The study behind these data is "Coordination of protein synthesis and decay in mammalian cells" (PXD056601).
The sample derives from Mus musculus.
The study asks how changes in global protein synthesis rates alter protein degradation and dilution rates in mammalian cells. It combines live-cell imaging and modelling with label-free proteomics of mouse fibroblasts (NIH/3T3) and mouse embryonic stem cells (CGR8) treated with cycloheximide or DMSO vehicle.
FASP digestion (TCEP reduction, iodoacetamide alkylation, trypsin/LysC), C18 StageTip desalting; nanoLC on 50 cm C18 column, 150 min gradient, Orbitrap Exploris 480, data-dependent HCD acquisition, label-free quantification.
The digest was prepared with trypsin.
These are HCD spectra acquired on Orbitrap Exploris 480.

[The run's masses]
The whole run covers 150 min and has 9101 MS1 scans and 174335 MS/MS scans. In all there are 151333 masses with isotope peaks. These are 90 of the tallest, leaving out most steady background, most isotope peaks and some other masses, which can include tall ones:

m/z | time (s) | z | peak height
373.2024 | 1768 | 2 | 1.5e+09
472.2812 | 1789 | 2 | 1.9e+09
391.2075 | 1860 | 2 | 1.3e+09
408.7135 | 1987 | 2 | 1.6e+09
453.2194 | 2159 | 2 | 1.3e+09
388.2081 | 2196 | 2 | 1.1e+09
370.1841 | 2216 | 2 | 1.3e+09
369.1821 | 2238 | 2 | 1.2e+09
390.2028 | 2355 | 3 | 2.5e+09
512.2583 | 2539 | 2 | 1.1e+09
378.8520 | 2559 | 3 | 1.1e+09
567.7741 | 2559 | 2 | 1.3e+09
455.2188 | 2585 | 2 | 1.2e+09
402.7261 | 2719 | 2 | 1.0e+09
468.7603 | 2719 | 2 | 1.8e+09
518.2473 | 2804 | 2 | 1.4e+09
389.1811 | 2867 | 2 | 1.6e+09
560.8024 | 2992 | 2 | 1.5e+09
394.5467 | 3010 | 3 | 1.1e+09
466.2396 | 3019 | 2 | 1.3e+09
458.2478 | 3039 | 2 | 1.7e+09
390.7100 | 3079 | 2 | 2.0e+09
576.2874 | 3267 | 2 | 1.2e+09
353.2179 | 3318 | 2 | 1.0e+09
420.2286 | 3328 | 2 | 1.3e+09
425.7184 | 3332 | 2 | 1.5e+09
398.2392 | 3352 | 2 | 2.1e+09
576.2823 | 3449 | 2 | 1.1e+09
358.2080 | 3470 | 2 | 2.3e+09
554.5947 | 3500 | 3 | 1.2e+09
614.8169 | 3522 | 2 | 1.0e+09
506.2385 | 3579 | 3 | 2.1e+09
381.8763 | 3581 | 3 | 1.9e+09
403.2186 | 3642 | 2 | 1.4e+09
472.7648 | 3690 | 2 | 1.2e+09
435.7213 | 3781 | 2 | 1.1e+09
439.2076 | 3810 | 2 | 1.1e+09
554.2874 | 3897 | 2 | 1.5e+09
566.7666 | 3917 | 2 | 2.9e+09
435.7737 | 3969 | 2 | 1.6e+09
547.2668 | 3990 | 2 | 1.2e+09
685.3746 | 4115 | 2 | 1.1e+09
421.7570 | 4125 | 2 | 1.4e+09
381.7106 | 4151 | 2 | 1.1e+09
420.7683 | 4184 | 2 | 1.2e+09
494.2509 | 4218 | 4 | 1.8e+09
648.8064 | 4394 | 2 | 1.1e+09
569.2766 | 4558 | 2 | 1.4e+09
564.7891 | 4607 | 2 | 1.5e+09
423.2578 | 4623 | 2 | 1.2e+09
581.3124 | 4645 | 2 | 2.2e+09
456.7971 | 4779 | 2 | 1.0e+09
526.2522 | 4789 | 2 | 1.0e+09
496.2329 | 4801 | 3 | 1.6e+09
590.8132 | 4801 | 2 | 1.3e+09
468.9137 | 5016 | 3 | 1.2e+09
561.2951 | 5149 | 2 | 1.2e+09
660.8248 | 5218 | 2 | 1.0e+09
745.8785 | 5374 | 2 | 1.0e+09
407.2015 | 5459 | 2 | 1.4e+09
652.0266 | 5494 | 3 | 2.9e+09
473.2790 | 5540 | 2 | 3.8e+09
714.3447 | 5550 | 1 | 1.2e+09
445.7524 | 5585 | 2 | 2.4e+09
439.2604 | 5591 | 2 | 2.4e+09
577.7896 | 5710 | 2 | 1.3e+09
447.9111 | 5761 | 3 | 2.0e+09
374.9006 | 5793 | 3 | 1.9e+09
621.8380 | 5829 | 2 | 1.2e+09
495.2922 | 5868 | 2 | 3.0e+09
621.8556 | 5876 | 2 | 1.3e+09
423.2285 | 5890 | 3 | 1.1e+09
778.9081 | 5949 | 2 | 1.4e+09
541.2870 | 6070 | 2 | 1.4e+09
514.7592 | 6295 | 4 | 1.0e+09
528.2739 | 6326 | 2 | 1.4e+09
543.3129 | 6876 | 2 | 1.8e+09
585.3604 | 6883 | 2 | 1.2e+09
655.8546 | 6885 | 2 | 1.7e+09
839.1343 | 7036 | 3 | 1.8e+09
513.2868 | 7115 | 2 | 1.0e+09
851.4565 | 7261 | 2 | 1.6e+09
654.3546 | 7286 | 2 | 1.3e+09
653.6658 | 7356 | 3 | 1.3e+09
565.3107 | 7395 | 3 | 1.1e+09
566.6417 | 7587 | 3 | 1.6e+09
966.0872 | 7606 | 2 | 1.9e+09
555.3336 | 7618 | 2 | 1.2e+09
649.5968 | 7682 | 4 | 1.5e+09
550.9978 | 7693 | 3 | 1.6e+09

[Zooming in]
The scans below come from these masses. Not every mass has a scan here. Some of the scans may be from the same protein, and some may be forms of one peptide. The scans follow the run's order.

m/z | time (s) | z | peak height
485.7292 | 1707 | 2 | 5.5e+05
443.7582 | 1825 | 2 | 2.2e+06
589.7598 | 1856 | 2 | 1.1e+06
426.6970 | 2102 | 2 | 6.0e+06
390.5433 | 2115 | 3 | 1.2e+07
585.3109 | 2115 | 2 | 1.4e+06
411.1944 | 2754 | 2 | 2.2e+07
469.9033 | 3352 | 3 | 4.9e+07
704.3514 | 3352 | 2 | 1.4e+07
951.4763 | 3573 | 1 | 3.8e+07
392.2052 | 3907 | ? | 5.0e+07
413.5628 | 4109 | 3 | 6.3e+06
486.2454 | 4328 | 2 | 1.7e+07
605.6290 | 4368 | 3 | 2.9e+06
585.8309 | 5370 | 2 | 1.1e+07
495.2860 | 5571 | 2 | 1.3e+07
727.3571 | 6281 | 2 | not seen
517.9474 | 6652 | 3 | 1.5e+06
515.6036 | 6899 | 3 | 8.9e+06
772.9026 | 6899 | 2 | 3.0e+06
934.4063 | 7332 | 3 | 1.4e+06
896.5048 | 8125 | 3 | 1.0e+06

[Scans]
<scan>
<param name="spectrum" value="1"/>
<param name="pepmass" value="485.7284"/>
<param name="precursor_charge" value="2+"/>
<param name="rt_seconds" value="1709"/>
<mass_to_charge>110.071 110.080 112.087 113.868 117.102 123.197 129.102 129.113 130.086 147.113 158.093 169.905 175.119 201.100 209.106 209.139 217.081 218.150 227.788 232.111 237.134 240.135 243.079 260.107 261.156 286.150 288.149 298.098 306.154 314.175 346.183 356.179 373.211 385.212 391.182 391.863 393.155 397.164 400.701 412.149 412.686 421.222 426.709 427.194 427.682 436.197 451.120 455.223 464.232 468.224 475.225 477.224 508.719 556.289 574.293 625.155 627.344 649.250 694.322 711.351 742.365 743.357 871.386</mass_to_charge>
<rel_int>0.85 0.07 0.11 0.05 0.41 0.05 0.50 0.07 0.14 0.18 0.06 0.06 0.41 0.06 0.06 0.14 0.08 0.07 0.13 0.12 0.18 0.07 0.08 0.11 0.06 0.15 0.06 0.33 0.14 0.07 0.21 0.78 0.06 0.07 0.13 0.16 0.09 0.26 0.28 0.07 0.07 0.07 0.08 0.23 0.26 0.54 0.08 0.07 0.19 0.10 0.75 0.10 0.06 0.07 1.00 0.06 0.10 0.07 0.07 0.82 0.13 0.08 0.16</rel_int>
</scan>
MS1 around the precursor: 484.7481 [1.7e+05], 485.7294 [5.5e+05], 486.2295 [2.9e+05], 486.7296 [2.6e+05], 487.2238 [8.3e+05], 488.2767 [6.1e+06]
Interpreted peaks: 175.119 is y_1; 346.183 is y_3; 475.225 is y_4; 574.293 is y_5; 711.351 is y_6; 356.179 is y_6++; 871.386 is y_7; 436.197 is y_7++; 260.107 is b_2; 397.164 is b_3; 158.093 is y_1-NH3; 556.289 is y_5-H2O; 694.322 is y_6-NH3; 427.194 is y_7-H2O++; 427.682 is y_7-NH3++; 232.111 is a_2; 209.139 is int. HV-CO; 237.134 is int. HV; 298.098 is int. C[Carbamidomethyl]H; 110.071 is imm H; 112.087 is imm R-NH3; 129.113 is imm R
Assignment: VC[Carbamidomethyl]HVENGR
Est. probability: 99%
From: Muscleblind-like protein 3 (Mbnl3, Q8R003)

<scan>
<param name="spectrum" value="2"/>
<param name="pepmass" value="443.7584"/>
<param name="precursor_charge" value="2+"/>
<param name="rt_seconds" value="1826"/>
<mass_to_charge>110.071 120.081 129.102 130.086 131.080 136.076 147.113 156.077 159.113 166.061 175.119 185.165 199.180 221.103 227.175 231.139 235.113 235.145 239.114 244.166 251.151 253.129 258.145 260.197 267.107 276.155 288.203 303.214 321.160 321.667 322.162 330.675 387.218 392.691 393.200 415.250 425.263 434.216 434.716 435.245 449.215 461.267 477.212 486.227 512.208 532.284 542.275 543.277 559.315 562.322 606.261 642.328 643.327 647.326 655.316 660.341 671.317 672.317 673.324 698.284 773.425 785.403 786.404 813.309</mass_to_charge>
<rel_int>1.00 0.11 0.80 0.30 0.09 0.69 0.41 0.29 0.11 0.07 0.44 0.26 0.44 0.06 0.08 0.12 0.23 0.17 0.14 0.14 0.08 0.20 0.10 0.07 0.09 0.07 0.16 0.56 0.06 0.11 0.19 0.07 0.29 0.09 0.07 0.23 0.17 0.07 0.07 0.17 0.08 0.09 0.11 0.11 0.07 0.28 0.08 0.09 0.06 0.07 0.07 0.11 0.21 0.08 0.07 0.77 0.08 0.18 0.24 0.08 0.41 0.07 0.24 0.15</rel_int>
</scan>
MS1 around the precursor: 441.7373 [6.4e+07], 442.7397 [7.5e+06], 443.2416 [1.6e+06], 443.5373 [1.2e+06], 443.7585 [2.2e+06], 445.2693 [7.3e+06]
Interpreted peaks: 175.119 is y_1; 303.214 is y_2; 532.284 is y_4; 660.341 is y_5; 330.675 is y_5++; 773.425 is y_6; 387.218 is y_6++; 227.175 is b_2; 642.328 is y_5-H2O; 321.667 is y_5-H2O++; 322.162 is y_5-NH3++; 199.180 is a_2; 435.245 is prec-NH3++; 486.227 is int. QNDK
Assignment: ILQNDKR
Est. probability: 95%
From: Transcription elongation regulator 1 (Tcerg1, Q8CGF7)

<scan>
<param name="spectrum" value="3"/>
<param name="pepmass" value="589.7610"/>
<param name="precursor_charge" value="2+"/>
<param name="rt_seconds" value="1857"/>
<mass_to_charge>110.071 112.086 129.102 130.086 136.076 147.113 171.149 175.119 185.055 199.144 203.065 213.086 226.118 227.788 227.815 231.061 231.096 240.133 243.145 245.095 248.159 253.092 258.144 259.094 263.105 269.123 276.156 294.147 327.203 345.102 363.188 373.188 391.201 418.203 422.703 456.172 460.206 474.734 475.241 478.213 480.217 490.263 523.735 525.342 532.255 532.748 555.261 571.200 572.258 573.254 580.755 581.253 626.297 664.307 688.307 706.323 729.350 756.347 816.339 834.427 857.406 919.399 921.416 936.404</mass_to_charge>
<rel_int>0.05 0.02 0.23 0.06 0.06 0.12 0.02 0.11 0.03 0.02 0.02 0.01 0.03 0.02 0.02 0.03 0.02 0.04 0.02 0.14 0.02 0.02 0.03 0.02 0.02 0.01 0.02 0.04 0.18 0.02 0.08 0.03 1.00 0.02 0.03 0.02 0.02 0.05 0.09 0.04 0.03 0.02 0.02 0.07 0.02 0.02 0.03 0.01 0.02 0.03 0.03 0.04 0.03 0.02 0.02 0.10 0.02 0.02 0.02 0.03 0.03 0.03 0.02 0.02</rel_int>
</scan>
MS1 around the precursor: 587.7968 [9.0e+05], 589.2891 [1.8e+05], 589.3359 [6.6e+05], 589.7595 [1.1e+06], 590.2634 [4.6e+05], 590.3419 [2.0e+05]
Interpreted peaks: 147.113 is y_1; 276.156 is y_2; 363.188 is y_3; 478.213 is y_4; 706.323 is y_6; 834.427 is y_7; 474.734 is y_8++; 532.255 is y_9++; 231.061 is b_2; 345.102 is b_3; 816.339 is b_7; 129.102 is y_1-H2O; 130.086 is y_1-NH3; 258.144 is y_2-H2O; 460.206 is y_4-H2O; 688.307 is y_6-H2O; 523.735 is y_9-NH3++; 456.172 is b_4-NH3; 571.200 is b_5-NH3; 203.065 is a_2; 580.755 is prec-H2O++; 581.253 is prec-NH3++
Assignment: DDNKDIDSEK
Est. probability: 99%
From: Transcription elongation regulator 1 (Tcerg1, Q8CGF7)

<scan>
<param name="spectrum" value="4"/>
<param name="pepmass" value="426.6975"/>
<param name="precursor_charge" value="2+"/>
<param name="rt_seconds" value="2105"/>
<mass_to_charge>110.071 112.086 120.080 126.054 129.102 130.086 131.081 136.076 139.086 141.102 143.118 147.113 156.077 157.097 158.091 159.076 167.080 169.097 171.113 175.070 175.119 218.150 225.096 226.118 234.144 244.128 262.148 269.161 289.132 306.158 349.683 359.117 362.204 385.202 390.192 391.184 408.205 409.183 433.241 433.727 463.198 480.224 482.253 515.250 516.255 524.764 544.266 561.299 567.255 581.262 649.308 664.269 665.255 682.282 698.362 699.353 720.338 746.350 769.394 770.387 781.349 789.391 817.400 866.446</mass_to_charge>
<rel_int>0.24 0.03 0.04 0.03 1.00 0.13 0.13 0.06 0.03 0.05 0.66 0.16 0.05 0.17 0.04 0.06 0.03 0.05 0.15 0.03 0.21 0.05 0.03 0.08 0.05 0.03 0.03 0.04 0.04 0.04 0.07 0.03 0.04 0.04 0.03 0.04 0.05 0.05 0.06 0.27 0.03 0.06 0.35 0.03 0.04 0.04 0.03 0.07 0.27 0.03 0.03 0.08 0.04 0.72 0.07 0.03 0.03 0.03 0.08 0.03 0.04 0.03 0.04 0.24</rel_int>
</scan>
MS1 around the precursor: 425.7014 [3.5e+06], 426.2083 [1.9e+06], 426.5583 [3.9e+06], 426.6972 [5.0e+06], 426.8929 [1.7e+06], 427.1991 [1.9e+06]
Interpreted peaks: 175.119 is y_1; 306.158 is y_2; 480.224 is y_4; 567.255 is y_5; 682.282 is y_6; 781.349 is y_7; 171.113 is b_2; 158.091 is y_1-NH3; 289.132 is y_2-NH3; 463.198 is y_4-NH3; 664.269 is y_6-H2O; 665.255 is y_6-NH3; 143.118 is a_2; 112.086 is imm R-NH3
Assignment: AVDSSSMR
Est. probability: 99%
From: Transcription elongation regulator 1 (Tcerg1, Q8CGF7)
Probable co-eluting peptide: GVSAPPAHQASGAK (3+), giving 147.113 is y_1; 157.097 is b_2; 218.150 is y_2; 244.128 is b_3; 362.204 is y_4; 433.241 is y_5; 561.299 is y_6; 698.362 is y_7; 769.394 is y_8; 866.446 is y_9

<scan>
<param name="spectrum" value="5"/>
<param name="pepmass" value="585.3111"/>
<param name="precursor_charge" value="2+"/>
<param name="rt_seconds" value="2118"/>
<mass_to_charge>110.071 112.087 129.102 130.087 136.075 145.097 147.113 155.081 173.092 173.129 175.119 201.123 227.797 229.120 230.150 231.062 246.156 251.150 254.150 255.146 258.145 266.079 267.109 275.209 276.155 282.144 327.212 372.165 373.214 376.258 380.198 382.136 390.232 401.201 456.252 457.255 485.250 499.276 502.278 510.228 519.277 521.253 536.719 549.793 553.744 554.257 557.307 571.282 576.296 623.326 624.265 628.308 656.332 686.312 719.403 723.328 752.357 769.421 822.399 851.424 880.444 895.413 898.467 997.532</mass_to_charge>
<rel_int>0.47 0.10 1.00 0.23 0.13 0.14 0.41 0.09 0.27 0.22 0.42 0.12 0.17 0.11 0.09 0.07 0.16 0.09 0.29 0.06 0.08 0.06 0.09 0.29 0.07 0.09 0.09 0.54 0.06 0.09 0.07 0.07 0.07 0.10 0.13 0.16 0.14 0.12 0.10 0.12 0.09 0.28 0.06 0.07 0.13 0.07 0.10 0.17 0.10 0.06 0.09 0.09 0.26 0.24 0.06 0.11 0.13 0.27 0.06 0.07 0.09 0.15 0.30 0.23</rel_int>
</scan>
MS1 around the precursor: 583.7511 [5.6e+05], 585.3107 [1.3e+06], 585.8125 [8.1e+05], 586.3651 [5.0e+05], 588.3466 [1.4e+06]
Interpreted peaks: 147.113 is y_1; 275.209 is y_2; 390.232 is y_3; 519.277 is y_4; 656.332 is y_5; 769.421 is y_6; 898.467 is y_7; 997.532 is y_8; 499.276 is y_8++; 549.793 is y_9++; 173.092 is b_2; 401.201 is b_4; 895.413 is b_8; 129.102 is y_1-H2O; 130.087 is y_1-NH3; 373.214 is y_3-NH3; 880.444 is y_7-H2O; 155.081 is b_2-H2O; 254.150 is b_3-H2O; 145.097 is a_2; 576.296 is prec-H2O++; 382.136 is int. HED; 510.228 is int. HEDK; 110.071 is imm H
Assignment: ATVELHEDKK
Est. probability: 99%
From: [Pyruvate dehydrogenase (acetyl-transferring)] kinase isozyme 3, mitochondrial (Pdk3, Q922H2)
Probable co-eluting peptide: RVAEDDEDDDVDTKK (3+), giving 327.212 is b_3; 376.258 is y_3; 571.282 is b_5; 686.312 is b_6

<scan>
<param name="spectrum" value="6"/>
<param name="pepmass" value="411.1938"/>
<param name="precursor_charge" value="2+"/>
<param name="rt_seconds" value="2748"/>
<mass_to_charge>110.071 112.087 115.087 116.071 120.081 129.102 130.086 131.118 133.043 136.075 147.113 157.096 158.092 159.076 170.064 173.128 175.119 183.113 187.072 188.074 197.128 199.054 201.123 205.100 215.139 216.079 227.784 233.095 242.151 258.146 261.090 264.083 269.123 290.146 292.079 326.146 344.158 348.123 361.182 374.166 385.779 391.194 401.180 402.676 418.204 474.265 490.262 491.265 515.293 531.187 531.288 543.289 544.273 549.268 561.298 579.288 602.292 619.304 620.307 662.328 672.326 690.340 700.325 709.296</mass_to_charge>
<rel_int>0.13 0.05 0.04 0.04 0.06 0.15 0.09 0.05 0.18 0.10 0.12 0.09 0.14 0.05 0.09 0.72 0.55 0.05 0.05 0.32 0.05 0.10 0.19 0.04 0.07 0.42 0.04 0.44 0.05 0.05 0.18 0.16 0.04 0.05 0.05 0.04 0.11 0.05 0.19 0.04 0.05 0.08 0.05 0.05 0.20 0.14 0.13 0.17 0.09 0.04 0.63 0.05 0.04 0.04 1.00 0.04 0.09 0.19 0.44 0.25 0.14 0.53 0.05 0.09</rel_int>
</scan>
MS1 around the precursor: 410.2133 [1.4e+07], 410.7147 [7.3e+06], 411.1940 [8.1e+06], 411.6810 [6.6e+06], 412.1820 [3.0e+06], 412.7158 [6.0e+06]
Interpreted peaks: 175.119 is y_1; 361.182 is y_3; 474.265 is y_4; 561.298 is y_5; 690.340 is y_6; 261.090 is b_2; 348.123 is b_3; 158.092 is y_1-NH3; 344.158 is y_3-NH3; 543.289 is y_5-H2O; 544.273 is y_5-NH3; 672.326 is y_6-H2O; 233.095 is a_2; 258.146 is int. SLG; 112.087 is imm R-NH3
Assignment: MESLGER
Est. probability: 98%
From: Isoform 2 of Glutaminase kidney isoform, mitochondrial (Gls, D3Z7P3-2)

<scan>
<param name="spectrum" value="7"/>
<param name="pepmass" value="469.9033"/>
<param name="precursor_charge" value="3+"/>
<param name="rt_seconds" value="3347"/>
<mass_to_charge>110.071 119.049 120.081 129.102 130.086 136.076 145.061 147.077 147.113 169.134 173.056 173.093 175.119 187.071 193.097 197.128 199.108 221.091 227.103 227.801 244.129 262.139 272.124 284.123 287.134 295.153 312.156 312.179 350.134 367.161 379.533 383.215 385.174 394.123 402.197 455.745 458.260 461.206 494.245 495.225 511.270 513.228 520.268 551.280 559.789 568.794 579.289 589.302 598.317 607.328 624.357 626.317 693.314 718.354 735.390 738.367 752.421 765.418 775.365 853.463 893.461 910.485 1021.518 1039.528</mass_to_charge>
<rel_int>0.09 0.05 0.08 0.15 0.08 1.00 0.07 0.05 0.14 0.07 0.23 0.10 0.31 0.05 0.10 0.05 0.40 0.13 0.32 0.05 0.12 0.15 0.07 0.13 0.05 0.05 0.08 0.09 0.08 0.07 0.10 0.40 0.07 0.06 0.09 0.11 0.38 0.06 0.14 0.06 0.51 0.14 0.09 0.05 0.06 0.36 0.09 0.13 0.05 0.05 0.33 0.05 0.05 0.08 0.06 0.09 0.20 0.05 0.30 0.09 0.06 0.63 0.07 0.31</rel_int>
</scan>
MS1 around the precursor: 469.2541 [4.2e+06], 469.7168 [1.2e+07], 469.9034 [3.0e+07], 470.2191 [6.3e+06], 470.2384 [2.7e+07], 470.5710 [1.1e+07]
Interpreted peaks: 175.119 is y_1; 312.179 is y_2; 383.215 is y_3; 511.270 is y_4; 624.357 is y_5; 752.421 is y_6; 853.463 is y_7; 910.485 is y_8; 455.745 is y_8++; 1039.528 is y_9; 520.268 is y_9++; 568.794 is y_10++; 379.533 is y_10+++; 173.056 is b_2; 272.124 is b_3; 295.153 is y_2-NH3; 494.245 is y_4-NH3; 607.328 is y_5-NH3; 735.390 is y_6-NH3; 893.461 is y_8-NH3; 1021.518 is y_9-H2O; 559.789 is y_10-H2O++; 145.061 is a_2; 244.129 is a_3; 169.134 is int. VP-CO; 187.071 is int. EG; 197.128 is int. VP; 199.108 is int. PE-CO; 227.103 is int. PE; 284.123 is int. PEG; 287.134 is int. GTQ; 385.174 is int. PEGT; 513.228 is int. PEGTQ; 626.317 is int. PEGTQL; 110.071 is imm H
Assignment: DGVPEGTQLQAHR
Est. probability: 99%
From: Y-box-binding protein 3 (Ybx3, Q9JKB3)
Probable co-eluting peptide: YGEMPVDK (2+), giving 147.113 is y_1; 221.091 is b_2; 262.139 is y_2; 350.134 is b_3; 458.260 is y_4; 589.302 is y_5; 775.365 is y_7

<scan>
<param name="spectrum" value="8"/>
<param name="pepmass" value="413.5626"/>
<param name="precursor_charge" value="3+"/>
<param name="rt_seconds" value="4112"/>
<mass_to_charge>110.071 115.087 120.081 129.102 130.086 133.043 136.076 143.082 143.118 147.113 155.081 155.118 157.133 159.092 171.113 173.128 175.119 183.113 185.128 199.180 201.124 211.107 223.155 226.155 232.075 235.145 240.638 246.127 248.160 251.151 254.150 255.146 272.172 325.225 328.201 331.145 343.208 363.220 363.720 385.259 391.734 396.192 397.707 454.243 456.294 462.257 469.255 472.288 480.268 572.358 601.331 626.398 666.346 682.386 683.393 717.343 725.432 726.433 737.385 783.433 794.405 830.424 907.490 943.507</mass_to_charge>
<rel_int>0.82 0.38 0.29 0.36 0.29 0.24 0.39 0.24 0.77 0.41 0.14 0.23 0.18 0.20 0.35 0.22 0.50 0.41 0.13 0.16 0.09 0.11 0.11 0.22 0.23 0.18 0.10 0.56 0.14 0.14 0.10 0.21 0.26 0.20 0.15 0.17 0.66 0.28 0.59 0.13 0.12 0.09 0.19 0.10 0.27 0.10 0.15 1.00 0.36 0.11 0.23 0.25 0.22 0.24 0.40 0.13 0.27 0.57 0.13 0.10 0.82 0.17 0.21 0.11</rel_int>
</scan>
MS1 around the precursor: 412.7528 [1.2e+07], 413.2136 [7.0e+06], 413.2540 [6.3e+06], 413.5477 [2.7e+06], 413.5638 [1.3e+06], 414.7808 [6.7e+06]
Interpreted peaks: 147.113 is y_1; 248.160 is y_2; 462.257 is y_4; 783.433 is y_7; 143.082 is b_2; 129.102 is y_1-H2O; 130.086 is y_1-NH3; 115.087 is a_2; 110.071 is imm H
Assignment: AAALEAHLDVTK
Est. probability: 90%
From: Nuclear speckle splicing regulatory protein 1 (Nsrp1, Q5NCR9)
Probable co-eluting peptide: VAC[Carbamidomethyl]IGAWHPAR (3+), giving 171.113 is b_2; 175.119 is y_1; 331.145 is b_3; 343.208 is y_3; 480.268 is y_4; 666.346 is y_5; 737.385 is y_6; 794.405 is y_7; 907.490 is y_8

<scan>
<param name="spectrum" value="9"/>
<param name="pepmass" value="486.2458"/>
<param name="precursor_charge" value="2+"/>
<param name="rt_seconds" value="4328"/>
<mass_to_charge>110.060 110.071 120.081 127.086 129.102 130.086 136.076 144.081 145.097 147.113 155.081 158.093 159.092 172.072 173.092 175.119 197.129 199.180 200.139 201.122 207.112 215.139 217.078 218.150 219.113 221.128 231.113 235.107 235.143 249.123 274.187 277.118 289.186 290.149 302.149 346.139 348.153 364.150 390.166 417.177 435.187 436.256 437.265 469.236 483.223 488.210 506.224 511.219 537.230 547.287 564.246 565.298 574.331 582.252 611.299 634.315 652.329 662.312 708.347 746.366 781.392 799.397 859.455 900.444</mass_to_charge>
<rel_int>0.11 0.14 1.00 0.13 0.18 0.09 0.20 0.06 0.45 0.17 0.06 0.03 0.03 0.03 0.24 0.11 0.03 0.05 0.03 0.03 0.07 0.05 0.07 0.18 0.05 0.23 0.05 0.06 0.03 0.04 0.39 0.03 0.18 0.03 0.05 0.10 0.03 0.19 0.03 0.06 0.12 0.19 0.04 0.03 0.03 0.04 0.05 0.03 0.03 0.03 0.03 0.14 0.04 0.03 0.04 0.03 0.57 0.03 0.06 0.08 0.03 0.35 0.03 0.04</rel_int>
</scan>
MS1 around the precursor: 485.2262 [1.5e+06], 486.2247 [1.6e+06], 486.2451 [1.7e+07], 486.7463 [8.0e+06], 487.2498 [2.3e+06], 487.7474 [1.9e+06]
Interpreted peaks: 147.113 is y_1; 218.150 is y_2; 289.186 is y_3; 436.256 is y_4; 565.298 is y_5; 652.329 is y_6; 799.397 is y_7; 900.444 is y_8; 173.092 is b_2; 129.102 is y_1-H2O; 130.086 is y_1-NH3; 200.139 is y_2-H2O; 201.122 is y_2-NH3; 547.287 is y_5-H2O; 634.315 is y_6-H2O; 781.392 is y_7-H2O; 155.081 is b_2-H2O; 302.149 is b_3-H2O; 145.097 is a_2; 207.112 is int. FS-CO; 219.113 is int. FA; 221.128 is int. TF-CO; 231.113 is int. TF-H2O; 235.107 is int. FS; 249.123 is int. TF; 277.118 is int. EF; 290.149 is int. FAA; 346.139 is int. FSE-H2O; 348.153 is int. EFA; 364.150 is int. FSE; 435.187 is int. SEFA; 511.219 is int. FSEF; 120.081 is imm F
Assignment: ATFSEFAAK
Est. probability: 99%
From: Transcription elongation regulator 1 (Tcerg1, Q8CGF7)

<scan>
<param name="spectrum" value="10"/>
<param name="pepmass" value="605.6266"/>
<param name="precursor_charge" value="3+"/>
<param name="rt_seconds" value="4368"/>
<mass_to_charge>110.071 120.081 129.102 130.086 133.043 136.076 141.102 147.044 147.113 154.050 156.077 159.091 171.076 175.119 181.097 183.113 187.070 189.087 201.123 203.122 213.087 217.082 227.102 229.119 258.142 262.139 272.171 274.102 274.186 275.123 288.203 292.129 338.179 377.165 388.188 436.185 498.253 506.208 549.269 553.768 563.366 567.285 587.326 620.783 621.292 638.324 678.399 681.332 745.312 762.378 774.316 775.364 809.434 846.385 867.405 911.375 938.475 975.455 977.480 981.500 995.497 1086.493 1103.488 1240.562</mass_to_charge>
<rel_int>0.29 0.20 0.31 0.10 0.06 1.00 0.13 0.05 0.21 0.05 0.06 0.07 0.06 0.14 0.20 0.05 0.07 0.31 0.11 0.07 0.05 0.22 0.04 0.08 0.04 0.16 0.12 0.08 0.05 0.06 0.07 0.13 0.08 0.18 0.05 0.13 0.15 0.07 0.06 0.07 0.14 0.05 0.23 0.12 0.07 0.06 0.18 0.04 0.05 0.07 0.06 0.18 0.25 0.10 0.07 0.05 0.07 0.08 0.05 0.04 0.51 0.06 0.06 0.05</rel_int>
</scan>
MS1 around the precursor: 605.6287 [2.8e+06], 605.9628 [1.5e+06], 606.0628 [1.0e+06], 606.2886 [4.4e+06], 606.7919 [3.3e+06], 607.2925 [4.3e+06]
Interpreted peaks: 147.113 is y_1; 436.185 is y_3; 549.269 is y_4; 775.364 is y_6; 388.188 is y_6++; 1240.562 is y_10; 620.783 is y_10++; 762.378 is y_13++; 292.129 is b_2; 129.102 is y_1-H2O; 130.086 is y_1-NH3; 258.142 is y_2-H2O; 110.071 is imm H; 133.043 is imm C(cam); 136.076 is imm Y
Assignment: YQVAIHQEAPEIC[Carbamidomethyl]EK
Est. probability: 99%
From: Isoform ATE1-2 of Arginyl-tRNA--protein transferase 1 (Ate1, Q9Z2A5-2) (or a close relative)

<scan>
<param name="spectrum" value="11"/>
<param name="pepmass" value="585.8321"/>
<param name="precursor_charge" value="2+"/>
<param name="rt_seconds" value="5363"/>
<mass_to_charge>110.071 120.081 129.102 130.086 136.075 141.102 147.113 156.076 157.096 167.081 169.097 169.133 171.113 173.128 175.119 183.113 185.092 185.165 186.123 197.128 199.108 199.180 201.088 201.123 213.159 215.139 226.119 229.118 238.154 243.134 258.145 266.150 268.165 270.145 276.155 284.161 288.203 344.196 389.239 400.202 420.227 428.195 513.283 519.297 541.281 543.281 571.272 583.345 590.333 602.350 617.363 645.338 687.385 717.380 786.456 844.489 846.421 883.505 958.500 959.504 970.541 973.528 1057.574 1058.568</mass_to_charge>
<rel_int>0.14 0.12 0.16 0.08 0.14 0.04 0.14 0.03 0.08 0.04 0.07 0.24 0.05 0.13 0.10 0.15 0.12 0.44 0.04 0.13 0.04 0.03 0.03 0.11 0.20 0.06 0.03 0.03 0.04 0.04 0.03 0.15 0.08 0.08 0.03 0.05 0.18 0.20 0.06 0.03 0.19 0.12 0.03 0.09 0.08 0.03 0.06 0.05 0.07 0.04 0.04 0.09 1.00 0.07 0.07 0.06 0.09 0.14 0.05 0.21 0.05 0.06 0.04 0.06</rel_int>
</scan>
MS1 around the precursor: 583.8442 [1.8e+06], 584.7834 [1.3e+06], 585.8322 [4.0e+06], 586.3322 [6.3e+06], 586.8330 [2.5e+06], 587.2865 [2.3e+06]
Interpreted peaks: 147.113 is y_1; 420.227 is y_3; 519.297 is y_4; 590.333 is y_5; 687.385 is y_6; 344.196 is y_6++; 786.456 is y_7; 883.505 is y_8; 970.541 is y_9; 1057.574 is y_10; 201.123 is b_2; 129.102 is y_1-H2O; 130.086 is y_1-NH3; 183.113 is b_2-H2O; 270.145 is b_3-H2O; 173.128 is a_2; 266.150 is int. SPV-H2O; 268.165 is int. VPA; 284.161 is int. SPV; 428.195 is int. PAVC[Carbamidomethyl]; 541.281 is int. PAVC[Carbamidomethyl]L
Assignment: LSSPVPAVC[Carbamidomethyl]LK
Est. probability: 99%
From: Ribonuclease H2 subunit A (Rnaseh2a, Q9CWY8)
Probable co-eluting peptide: LVLEDNVLEK (2+), giving 213.159 is b_2; 276.155 is y_2; 389.239 is y_3; 602.350 is y_5; 717.380 is y_6; 846.421 is y_7; 959.504 is y_8; 1058.568 is y_9

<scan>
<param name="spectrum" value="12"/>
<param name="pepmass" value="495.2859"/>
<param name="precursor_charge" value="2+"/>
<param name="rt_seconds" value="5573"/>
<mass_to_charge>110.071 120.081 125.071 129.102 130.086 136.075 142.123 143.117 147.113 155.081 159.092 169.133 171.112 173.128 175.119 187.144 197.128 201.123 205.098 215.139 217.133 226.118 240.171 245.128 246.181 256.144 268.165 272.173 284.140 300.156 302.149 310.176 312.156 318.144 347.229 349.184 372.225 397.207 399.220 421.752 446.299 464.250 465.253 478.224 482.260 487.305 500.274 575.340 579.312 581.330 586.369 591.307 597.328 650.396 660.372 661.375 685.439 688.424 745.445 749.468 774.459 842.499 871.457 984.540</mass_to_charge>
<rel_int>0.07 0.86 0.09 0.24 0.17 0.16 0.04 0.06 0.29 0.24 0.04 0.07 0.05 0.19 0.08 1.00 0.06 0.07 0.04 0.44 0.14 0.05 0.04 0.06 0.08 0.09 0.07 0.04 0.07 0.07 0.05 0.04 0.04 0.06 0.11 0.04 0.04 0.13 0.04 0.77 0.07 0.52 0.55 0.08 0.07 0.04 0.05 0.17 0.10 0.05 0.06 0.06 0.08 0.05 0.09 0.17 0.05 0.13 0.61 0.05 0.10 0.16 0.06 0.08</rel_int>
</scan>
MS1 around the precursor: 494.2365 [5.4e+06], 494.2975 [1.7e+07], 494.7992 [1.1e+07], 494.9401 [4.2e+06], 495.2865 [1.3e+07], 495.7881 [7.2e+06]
Interpreted peaks: 147.113 is y_1; 246.181 is y_2; 347.229 is y_3; 446.299 is y_4; 575.340 is y_5; 688.424 is y_6; 745.445 is y_7; 842.499 is y_8; 421.752 is y_8++; 245.128 is b_2; 302.149 is b_3; 129.102 is y_1-H2O; 130.086 is y_1-NH3; 215.139 is y_4-NH3++; 284.140 is b_3-H2O; 217.133 is a_2; 143.117 is int. GI-CO; 155.081 is int. PG; 171.112 is int. GI; 173.128 is int. VT-CO; 201.123 is int. VT; 268.165 is int. PGI; 300.156 is int. GIE; 397.207 is int. PGIE; 399.220 is int. GIEV; 597.328 is int. PGIEVT; 120.081 is imm F
Assignment: FPGIEVTVK
Est. probability: 99%
From: Ribonuclease H2 subunit A (Rnaseh2a, Q9CWY8)

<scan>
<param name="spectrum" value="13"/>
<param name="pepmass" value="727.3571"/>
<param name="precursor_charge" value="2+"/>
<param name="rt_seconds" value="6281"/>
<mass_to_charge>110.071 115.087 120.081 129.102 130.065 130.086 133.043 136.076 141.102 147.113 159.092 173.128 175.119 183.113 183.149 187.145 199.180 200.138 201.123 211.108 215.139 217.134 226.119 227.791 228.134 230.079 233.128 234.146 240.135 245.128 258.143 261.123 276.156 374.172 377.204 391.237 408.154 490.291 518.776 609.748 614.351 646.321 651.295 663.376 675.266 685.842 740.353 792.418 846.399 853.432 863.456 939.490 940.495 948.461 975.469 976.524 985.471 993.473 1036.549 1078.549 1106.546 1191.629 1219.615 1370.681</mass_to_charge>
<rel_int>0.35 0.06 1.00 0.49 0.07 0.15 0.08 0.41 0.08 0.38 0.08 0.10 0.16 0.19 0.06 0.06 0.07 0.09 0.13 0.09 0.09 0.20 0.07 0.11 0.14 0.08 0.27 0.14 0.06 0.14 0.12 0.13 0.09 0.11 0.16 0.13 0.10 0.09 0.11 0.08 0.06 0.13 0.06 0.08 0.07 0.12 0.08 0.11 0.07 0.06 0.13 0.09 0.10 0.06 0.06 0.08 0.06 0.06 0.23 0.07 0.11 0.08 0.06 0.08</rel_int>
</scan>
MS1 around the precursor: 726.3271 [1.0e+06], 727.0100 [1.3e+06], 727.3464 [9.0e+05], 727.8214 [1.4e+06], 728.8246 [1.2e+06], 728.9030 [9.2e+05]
Interpreted peaks: none made
Assignment: no confident match

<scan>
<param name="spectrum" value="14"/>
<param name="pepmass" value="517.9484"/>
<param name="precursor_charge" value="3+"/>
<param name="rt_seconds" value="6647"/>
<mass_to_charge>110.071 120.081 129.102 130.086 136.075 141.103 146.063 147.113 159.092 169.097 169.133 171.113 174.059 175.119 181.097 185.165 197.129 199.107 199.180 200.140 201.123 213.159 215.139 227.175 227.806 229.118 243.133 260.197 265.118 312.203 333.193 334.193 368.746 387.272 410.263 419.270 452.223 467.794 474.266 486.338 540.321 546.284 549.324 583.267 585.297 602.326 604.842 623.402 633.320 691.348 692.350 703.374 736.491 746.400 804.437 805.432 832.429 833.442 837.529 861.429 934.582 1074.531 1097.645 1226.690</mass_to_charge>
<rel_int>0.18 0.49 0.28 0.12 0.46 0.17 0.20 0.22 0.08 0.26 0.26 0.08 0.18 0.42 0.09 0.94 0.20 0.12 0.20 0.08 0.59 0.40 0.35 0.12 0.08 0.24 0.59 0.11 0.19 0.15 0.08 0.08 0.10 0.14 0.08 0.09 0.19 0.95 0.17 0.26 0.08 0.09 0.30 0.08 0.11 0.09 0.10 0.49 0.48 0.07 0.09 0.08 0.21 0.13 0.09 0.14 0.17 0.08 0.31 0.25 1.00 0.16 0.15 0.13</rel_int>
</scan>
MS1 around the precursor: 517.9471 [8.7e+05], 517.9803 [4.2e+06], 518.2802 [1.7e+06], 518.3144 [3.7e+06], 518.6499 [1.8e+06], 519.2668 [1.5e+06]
Interpreted peaks: 175.119 is y_1; 474.266 is y_4; 602.326 is y_5; 832.429 is y_7; 1074.531 is y_9; 197.129 is b_2; 585.297 is y_5-NH3; 703.374 is b_7-NH3; 169.133 is a_2; 120.081 is imm F
Assignment: VPPAINQFT[Dehydrated]QALDR
Est. probability: 35%
From: Large ribosomal subunit protein eL8 (Rpl7a, P12970), if the peptide is right

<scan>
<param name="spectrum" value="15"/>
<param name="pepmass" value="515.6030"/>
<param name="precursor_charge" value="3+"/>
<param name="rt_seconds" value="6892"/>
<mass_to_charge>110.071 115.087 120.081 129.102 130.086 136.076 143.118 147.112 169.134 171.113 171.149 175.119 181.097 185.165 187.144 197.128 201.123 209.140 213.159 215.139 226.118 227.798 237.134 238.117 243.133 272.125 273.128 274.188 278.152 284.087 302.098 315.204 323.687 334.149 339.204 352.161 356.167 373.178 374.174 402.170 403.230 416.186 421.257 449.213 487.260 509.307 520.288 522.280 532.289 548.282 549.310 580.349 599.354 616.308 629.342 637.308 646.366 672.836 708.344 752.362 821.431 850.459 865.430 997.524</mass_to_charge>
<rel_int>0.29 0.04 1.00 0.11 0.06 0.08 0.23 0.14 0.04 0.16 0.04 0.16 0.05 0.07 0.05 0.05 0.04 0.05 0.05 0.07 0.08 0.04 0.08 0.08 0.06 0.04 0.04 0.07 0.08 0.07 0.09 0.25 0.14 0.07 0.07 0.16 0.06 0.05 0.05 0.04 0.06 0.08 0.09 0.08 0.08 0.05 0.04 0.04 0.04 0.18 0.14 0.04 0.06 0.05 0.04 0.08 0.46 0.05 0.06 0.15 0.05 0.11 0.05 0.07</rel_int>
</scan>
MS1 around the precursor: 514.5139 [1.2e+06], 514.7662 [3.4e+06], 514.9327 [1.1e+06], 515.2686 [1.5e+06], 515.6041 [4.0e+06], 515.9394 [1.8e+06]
Interpreted peaks: 175.119 is y_1; 274.188 is y_2; 421.257 is y_3; 549.310 is y_4; 646.366 is y_5; 323.687 is y_5++; 850.459 is y_7; 997.524 is y_8; 237.134 is b_2; 352.161 is b_3; 449.213 is b_4; 548.282 is b_5; 532.289 is y_4-NH3; 629.342 is y_5-NH3; 334.149 is b_3-H2O; 209.140 is a_2; 520.288 is a_5; 169.134 is int. PV-CO; 197.128 is int. PV; 226.118 is int. PQ; 110.071 is imm H; 120.081 is imm F
Assignment: HVDPVFGFPQFVR
Est. probability: 99%
From: Ribonuclease H2 subunit A (Rnaseh2a, Q9CWY8)

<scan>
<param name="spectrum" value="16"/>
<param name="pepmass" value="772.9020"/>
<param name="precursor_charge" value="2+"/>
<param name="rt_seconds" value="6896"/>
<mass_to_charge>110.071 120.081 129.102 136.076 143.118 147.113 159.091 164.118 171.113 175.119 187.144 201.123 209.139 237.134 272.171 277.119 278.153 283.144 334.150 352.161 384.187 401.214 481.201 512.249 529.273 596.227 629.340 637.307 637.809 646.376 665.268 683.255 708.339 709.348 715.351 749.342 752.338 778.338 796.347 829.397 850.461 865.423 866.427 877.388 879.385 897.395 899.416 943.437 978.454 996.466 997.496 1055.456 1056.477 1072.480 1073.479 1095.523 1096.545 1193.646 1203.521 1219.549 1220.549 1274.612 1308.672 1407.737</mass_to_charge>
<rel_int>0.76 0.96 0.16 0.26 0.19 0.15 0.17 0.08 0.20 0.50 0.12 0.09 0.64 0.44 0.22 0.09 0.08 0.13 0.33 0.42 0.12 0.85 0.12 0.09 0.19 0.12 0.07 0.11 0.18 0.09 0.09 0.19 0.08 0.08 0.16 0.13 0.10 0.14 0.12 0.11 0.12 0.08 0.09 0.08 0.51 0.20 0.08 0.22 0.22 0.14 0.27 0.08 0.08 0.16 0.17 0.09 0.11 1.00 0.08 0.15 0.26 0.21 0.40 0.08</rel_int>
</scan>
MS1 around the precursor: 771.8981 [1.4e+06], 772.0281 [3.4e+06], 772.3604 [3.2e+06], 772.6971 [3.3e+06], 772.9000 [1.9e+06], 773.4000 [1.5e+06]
Same neutral mass as scan 15, at another charge and at about the same time. Recurring here: that scan's b_2, b_3, y_1 and y_7.
Interpreted peaks: 175.119 is y_1; 850.461 is y_7; 1193.646 is y_10; 1308.672 is y_11; 1407.737 is y_12; 237.134 is b_2; 352.161 is b_3; 629.340 is y_5-NH3; 334.150 is b_3-H2O; 209.139 is a_2; 110.071 is imm H; 120.081 is imm F
Assignment: HVDPVFGFPQFVR
Est. probability: 99%
From: Ribonuclease H2 subunit A (Rnaseh2a, Q9CWY8)
Probable co-eluting peptide: DVHEDSLTVVFENNWQPER (3+), giving 401.214 is y_3; 481.201 is b_4; 529.273 is y_4; 596.227 is b_5; 715.351 is y_5; 796.347 is b_7; 829.397 is y_6; 897.395 is b_8; 943.437 is y_7; 996.466 is b_9; 1072.480 is y_8; 1219.549 is y_9

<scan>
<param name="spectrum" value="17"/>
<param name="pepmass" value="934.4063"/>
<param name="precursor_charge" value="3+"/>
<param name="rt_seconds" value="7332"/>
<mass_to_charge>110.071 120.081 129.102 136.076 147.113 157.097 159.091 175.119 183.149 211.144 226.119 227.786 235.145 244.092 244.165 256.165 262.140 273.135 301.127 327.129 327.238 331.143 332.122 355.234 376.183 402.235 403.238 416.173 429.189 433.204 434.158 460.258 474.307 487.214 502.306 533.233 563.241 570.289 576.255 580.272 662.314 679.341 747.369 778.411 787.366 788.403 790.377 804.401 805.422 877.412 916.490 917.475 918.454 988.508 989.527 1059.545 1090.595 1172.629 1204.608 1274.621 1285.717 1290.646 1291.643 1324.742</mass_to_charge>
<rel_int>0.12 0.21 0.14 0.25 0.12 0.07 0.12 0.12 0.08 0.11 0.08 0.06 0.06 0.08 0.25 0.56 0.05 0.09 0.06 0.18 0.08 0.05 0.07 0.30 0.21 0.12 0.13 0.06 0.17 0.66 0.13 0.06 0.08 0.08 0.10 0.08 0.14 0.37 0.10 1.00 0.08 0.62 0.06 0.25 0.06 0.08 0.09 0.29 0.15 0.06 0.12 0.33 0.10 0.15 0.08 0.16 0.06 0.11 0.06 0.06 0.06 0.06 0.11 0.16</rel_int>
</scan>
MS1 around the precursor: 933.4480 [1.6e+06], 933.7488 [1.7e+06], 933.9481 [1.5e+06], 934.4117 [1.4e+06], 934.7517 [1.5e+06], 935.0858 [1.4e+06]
Interpreted peaks: 147.113 is y_1; 244.165 is y_2; 570.289 is y_5; 790.377 is y_7; 877.412 is y_8; 301.127 is b_2; 429.189 is b_3; 576.255 is b_4; 129.102 is y_1-H2O; 273.135 is a_2; 120.081 is imm F; 136.076 is imm Y; 159.091 is imm W
Assignment: NWQFVENLQDLDSDYGSGYPNDPK
Est. probability: 90%
From: Ribonuclease H2 subunit A (Rnaseh2a, Q9CWY8)

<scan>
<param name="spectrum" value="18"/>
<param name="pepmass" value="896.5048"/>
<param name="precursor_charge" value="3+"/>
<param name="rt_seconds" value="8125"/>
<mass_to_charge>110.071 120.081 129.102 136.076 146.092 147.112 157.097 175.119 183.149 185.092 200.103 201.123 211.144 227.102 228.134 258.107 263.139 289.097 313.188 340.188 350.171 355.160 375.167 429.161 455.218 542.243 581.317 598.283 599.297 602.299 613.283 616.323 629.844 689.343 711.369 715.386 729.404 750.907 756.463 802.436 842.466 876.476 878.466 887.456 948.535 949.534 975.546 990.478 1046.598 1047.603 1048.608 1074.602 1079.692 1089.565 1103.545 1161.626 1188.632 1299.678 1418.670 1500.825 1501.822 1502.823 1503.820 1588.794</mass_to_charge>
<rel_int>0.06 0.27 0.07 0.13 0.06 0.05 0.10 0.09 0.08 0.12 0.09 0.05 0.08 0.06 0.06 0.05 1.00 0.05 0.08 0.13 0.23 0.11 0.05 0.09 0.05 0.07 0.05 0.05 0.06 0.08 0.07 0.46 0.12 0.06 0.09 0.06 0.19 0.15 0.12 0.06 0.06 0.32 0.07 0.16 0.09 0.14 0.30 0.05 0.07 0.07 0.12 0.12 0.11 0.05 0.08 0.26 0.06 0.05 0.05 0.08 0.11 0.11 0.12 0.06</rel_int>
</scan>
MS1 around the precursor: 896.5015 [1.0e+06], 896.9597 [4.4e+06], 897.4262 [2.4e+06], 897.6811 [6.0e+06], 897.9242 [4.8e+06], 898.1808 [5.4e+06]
Interpreted peaks: 175.119 is y_1; 616.323 is y_5; 729.404 is y_6; 876.476 is y_7; 975.546 is y_8; 200.103 is b_2; 313.188 is b_3; 1046.598 is b_10; 1161.626 is b_11; 581.317 is b_11++; 629.844 is b_12++; 750.907 is b_14++; 599.297 is y_5-NH3; 340.188 is int. PIE; 110.071 is imm H; 120.081 is imm F; 1047.603 is b_10 iso1
Assignment: AQLVVIAHDVDPIELVVFLPALC[Carbamidomethyl]R
Est. probability: 99%
From: Large ribosomal subunit protein eL8 (Rpl7a, P12970)

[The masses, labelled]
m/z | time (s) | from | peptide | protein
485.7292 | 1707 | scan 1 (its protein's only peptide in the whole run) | VC[Carbamidomethyl]HVENGR | Mbnl3 (rests on one peptide)
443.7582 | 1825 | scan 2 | ILQNDKR | Tcerg1
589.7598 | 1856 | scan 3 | DDNKDIDSEK | Tcerg1
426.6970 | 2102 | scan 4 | AVDSSSMR | Tcerg1
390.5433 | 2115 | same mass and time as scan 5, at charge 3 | ATVELHEDKK | Pdk3
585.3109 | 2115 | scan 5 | ATVELHEDKK | Pdk3
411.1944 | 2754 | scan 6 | MESLGER | Gls
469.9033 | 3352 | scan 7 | DGVPEGTQLQAHR | Ybx3
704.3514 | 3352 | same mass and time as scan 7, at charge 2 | DGVPEGTQLQAHR | Ybx3
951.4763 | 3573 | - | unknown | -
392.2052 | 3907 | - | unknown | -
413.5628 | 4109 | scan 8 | AAALEAHLDVTK | Nsrp1
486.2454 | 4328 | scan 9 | ATFSEFAAK | Tcerg1
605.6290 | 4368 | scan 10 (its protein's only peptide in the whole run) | YQVAIHQEAPEIC[Carbamidomethyl]EK | Ate1 (or a close relative) (rests on one peptide)
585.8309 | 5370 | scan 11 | LSSPVPAVC[Carbamidomethyl]LK | Rnaseh2a
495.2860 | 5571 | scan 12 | FPGIEVTVK | Rnaseh2a
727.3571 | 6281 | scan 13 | unknown | -
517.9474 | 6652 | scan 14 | VPPAINQFT[Dehydrated]QALDR (only a guess) | Rpl7a, if the peptide is right
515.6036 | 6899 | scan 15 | HVDPVFGFPQFVR | Rnaseh2a
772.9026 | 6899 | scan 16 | HVDPVFGFPQFVR | Rnaseh2a
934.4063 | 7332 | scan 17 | NWQFVENLQDLDSDYGSGYPNDPK | Rnaseh2a
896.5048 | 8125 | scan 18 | AQLVVIAHDVDPIELVVFLPALC[Carbamidomethyl]R | Rpl7a

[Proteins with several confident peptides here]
- Scans 2, 3, 4 and 9: 4 peptides of Transcription elongation regulator 1 (Tcerg1, Q8CGF7). These scans cover residues 633-642, 747-755, 831-838 and 1052-1058 of its 1100 residues.
- Scans 11, 12, 15, 16 and 17: 4 peptides of Ribonuclease H2 subunit A (Rnaseh2a, Q9CWY8). These scans cover residues 16-26, 158-166, 193-216 and 224-236 of its 301 residues.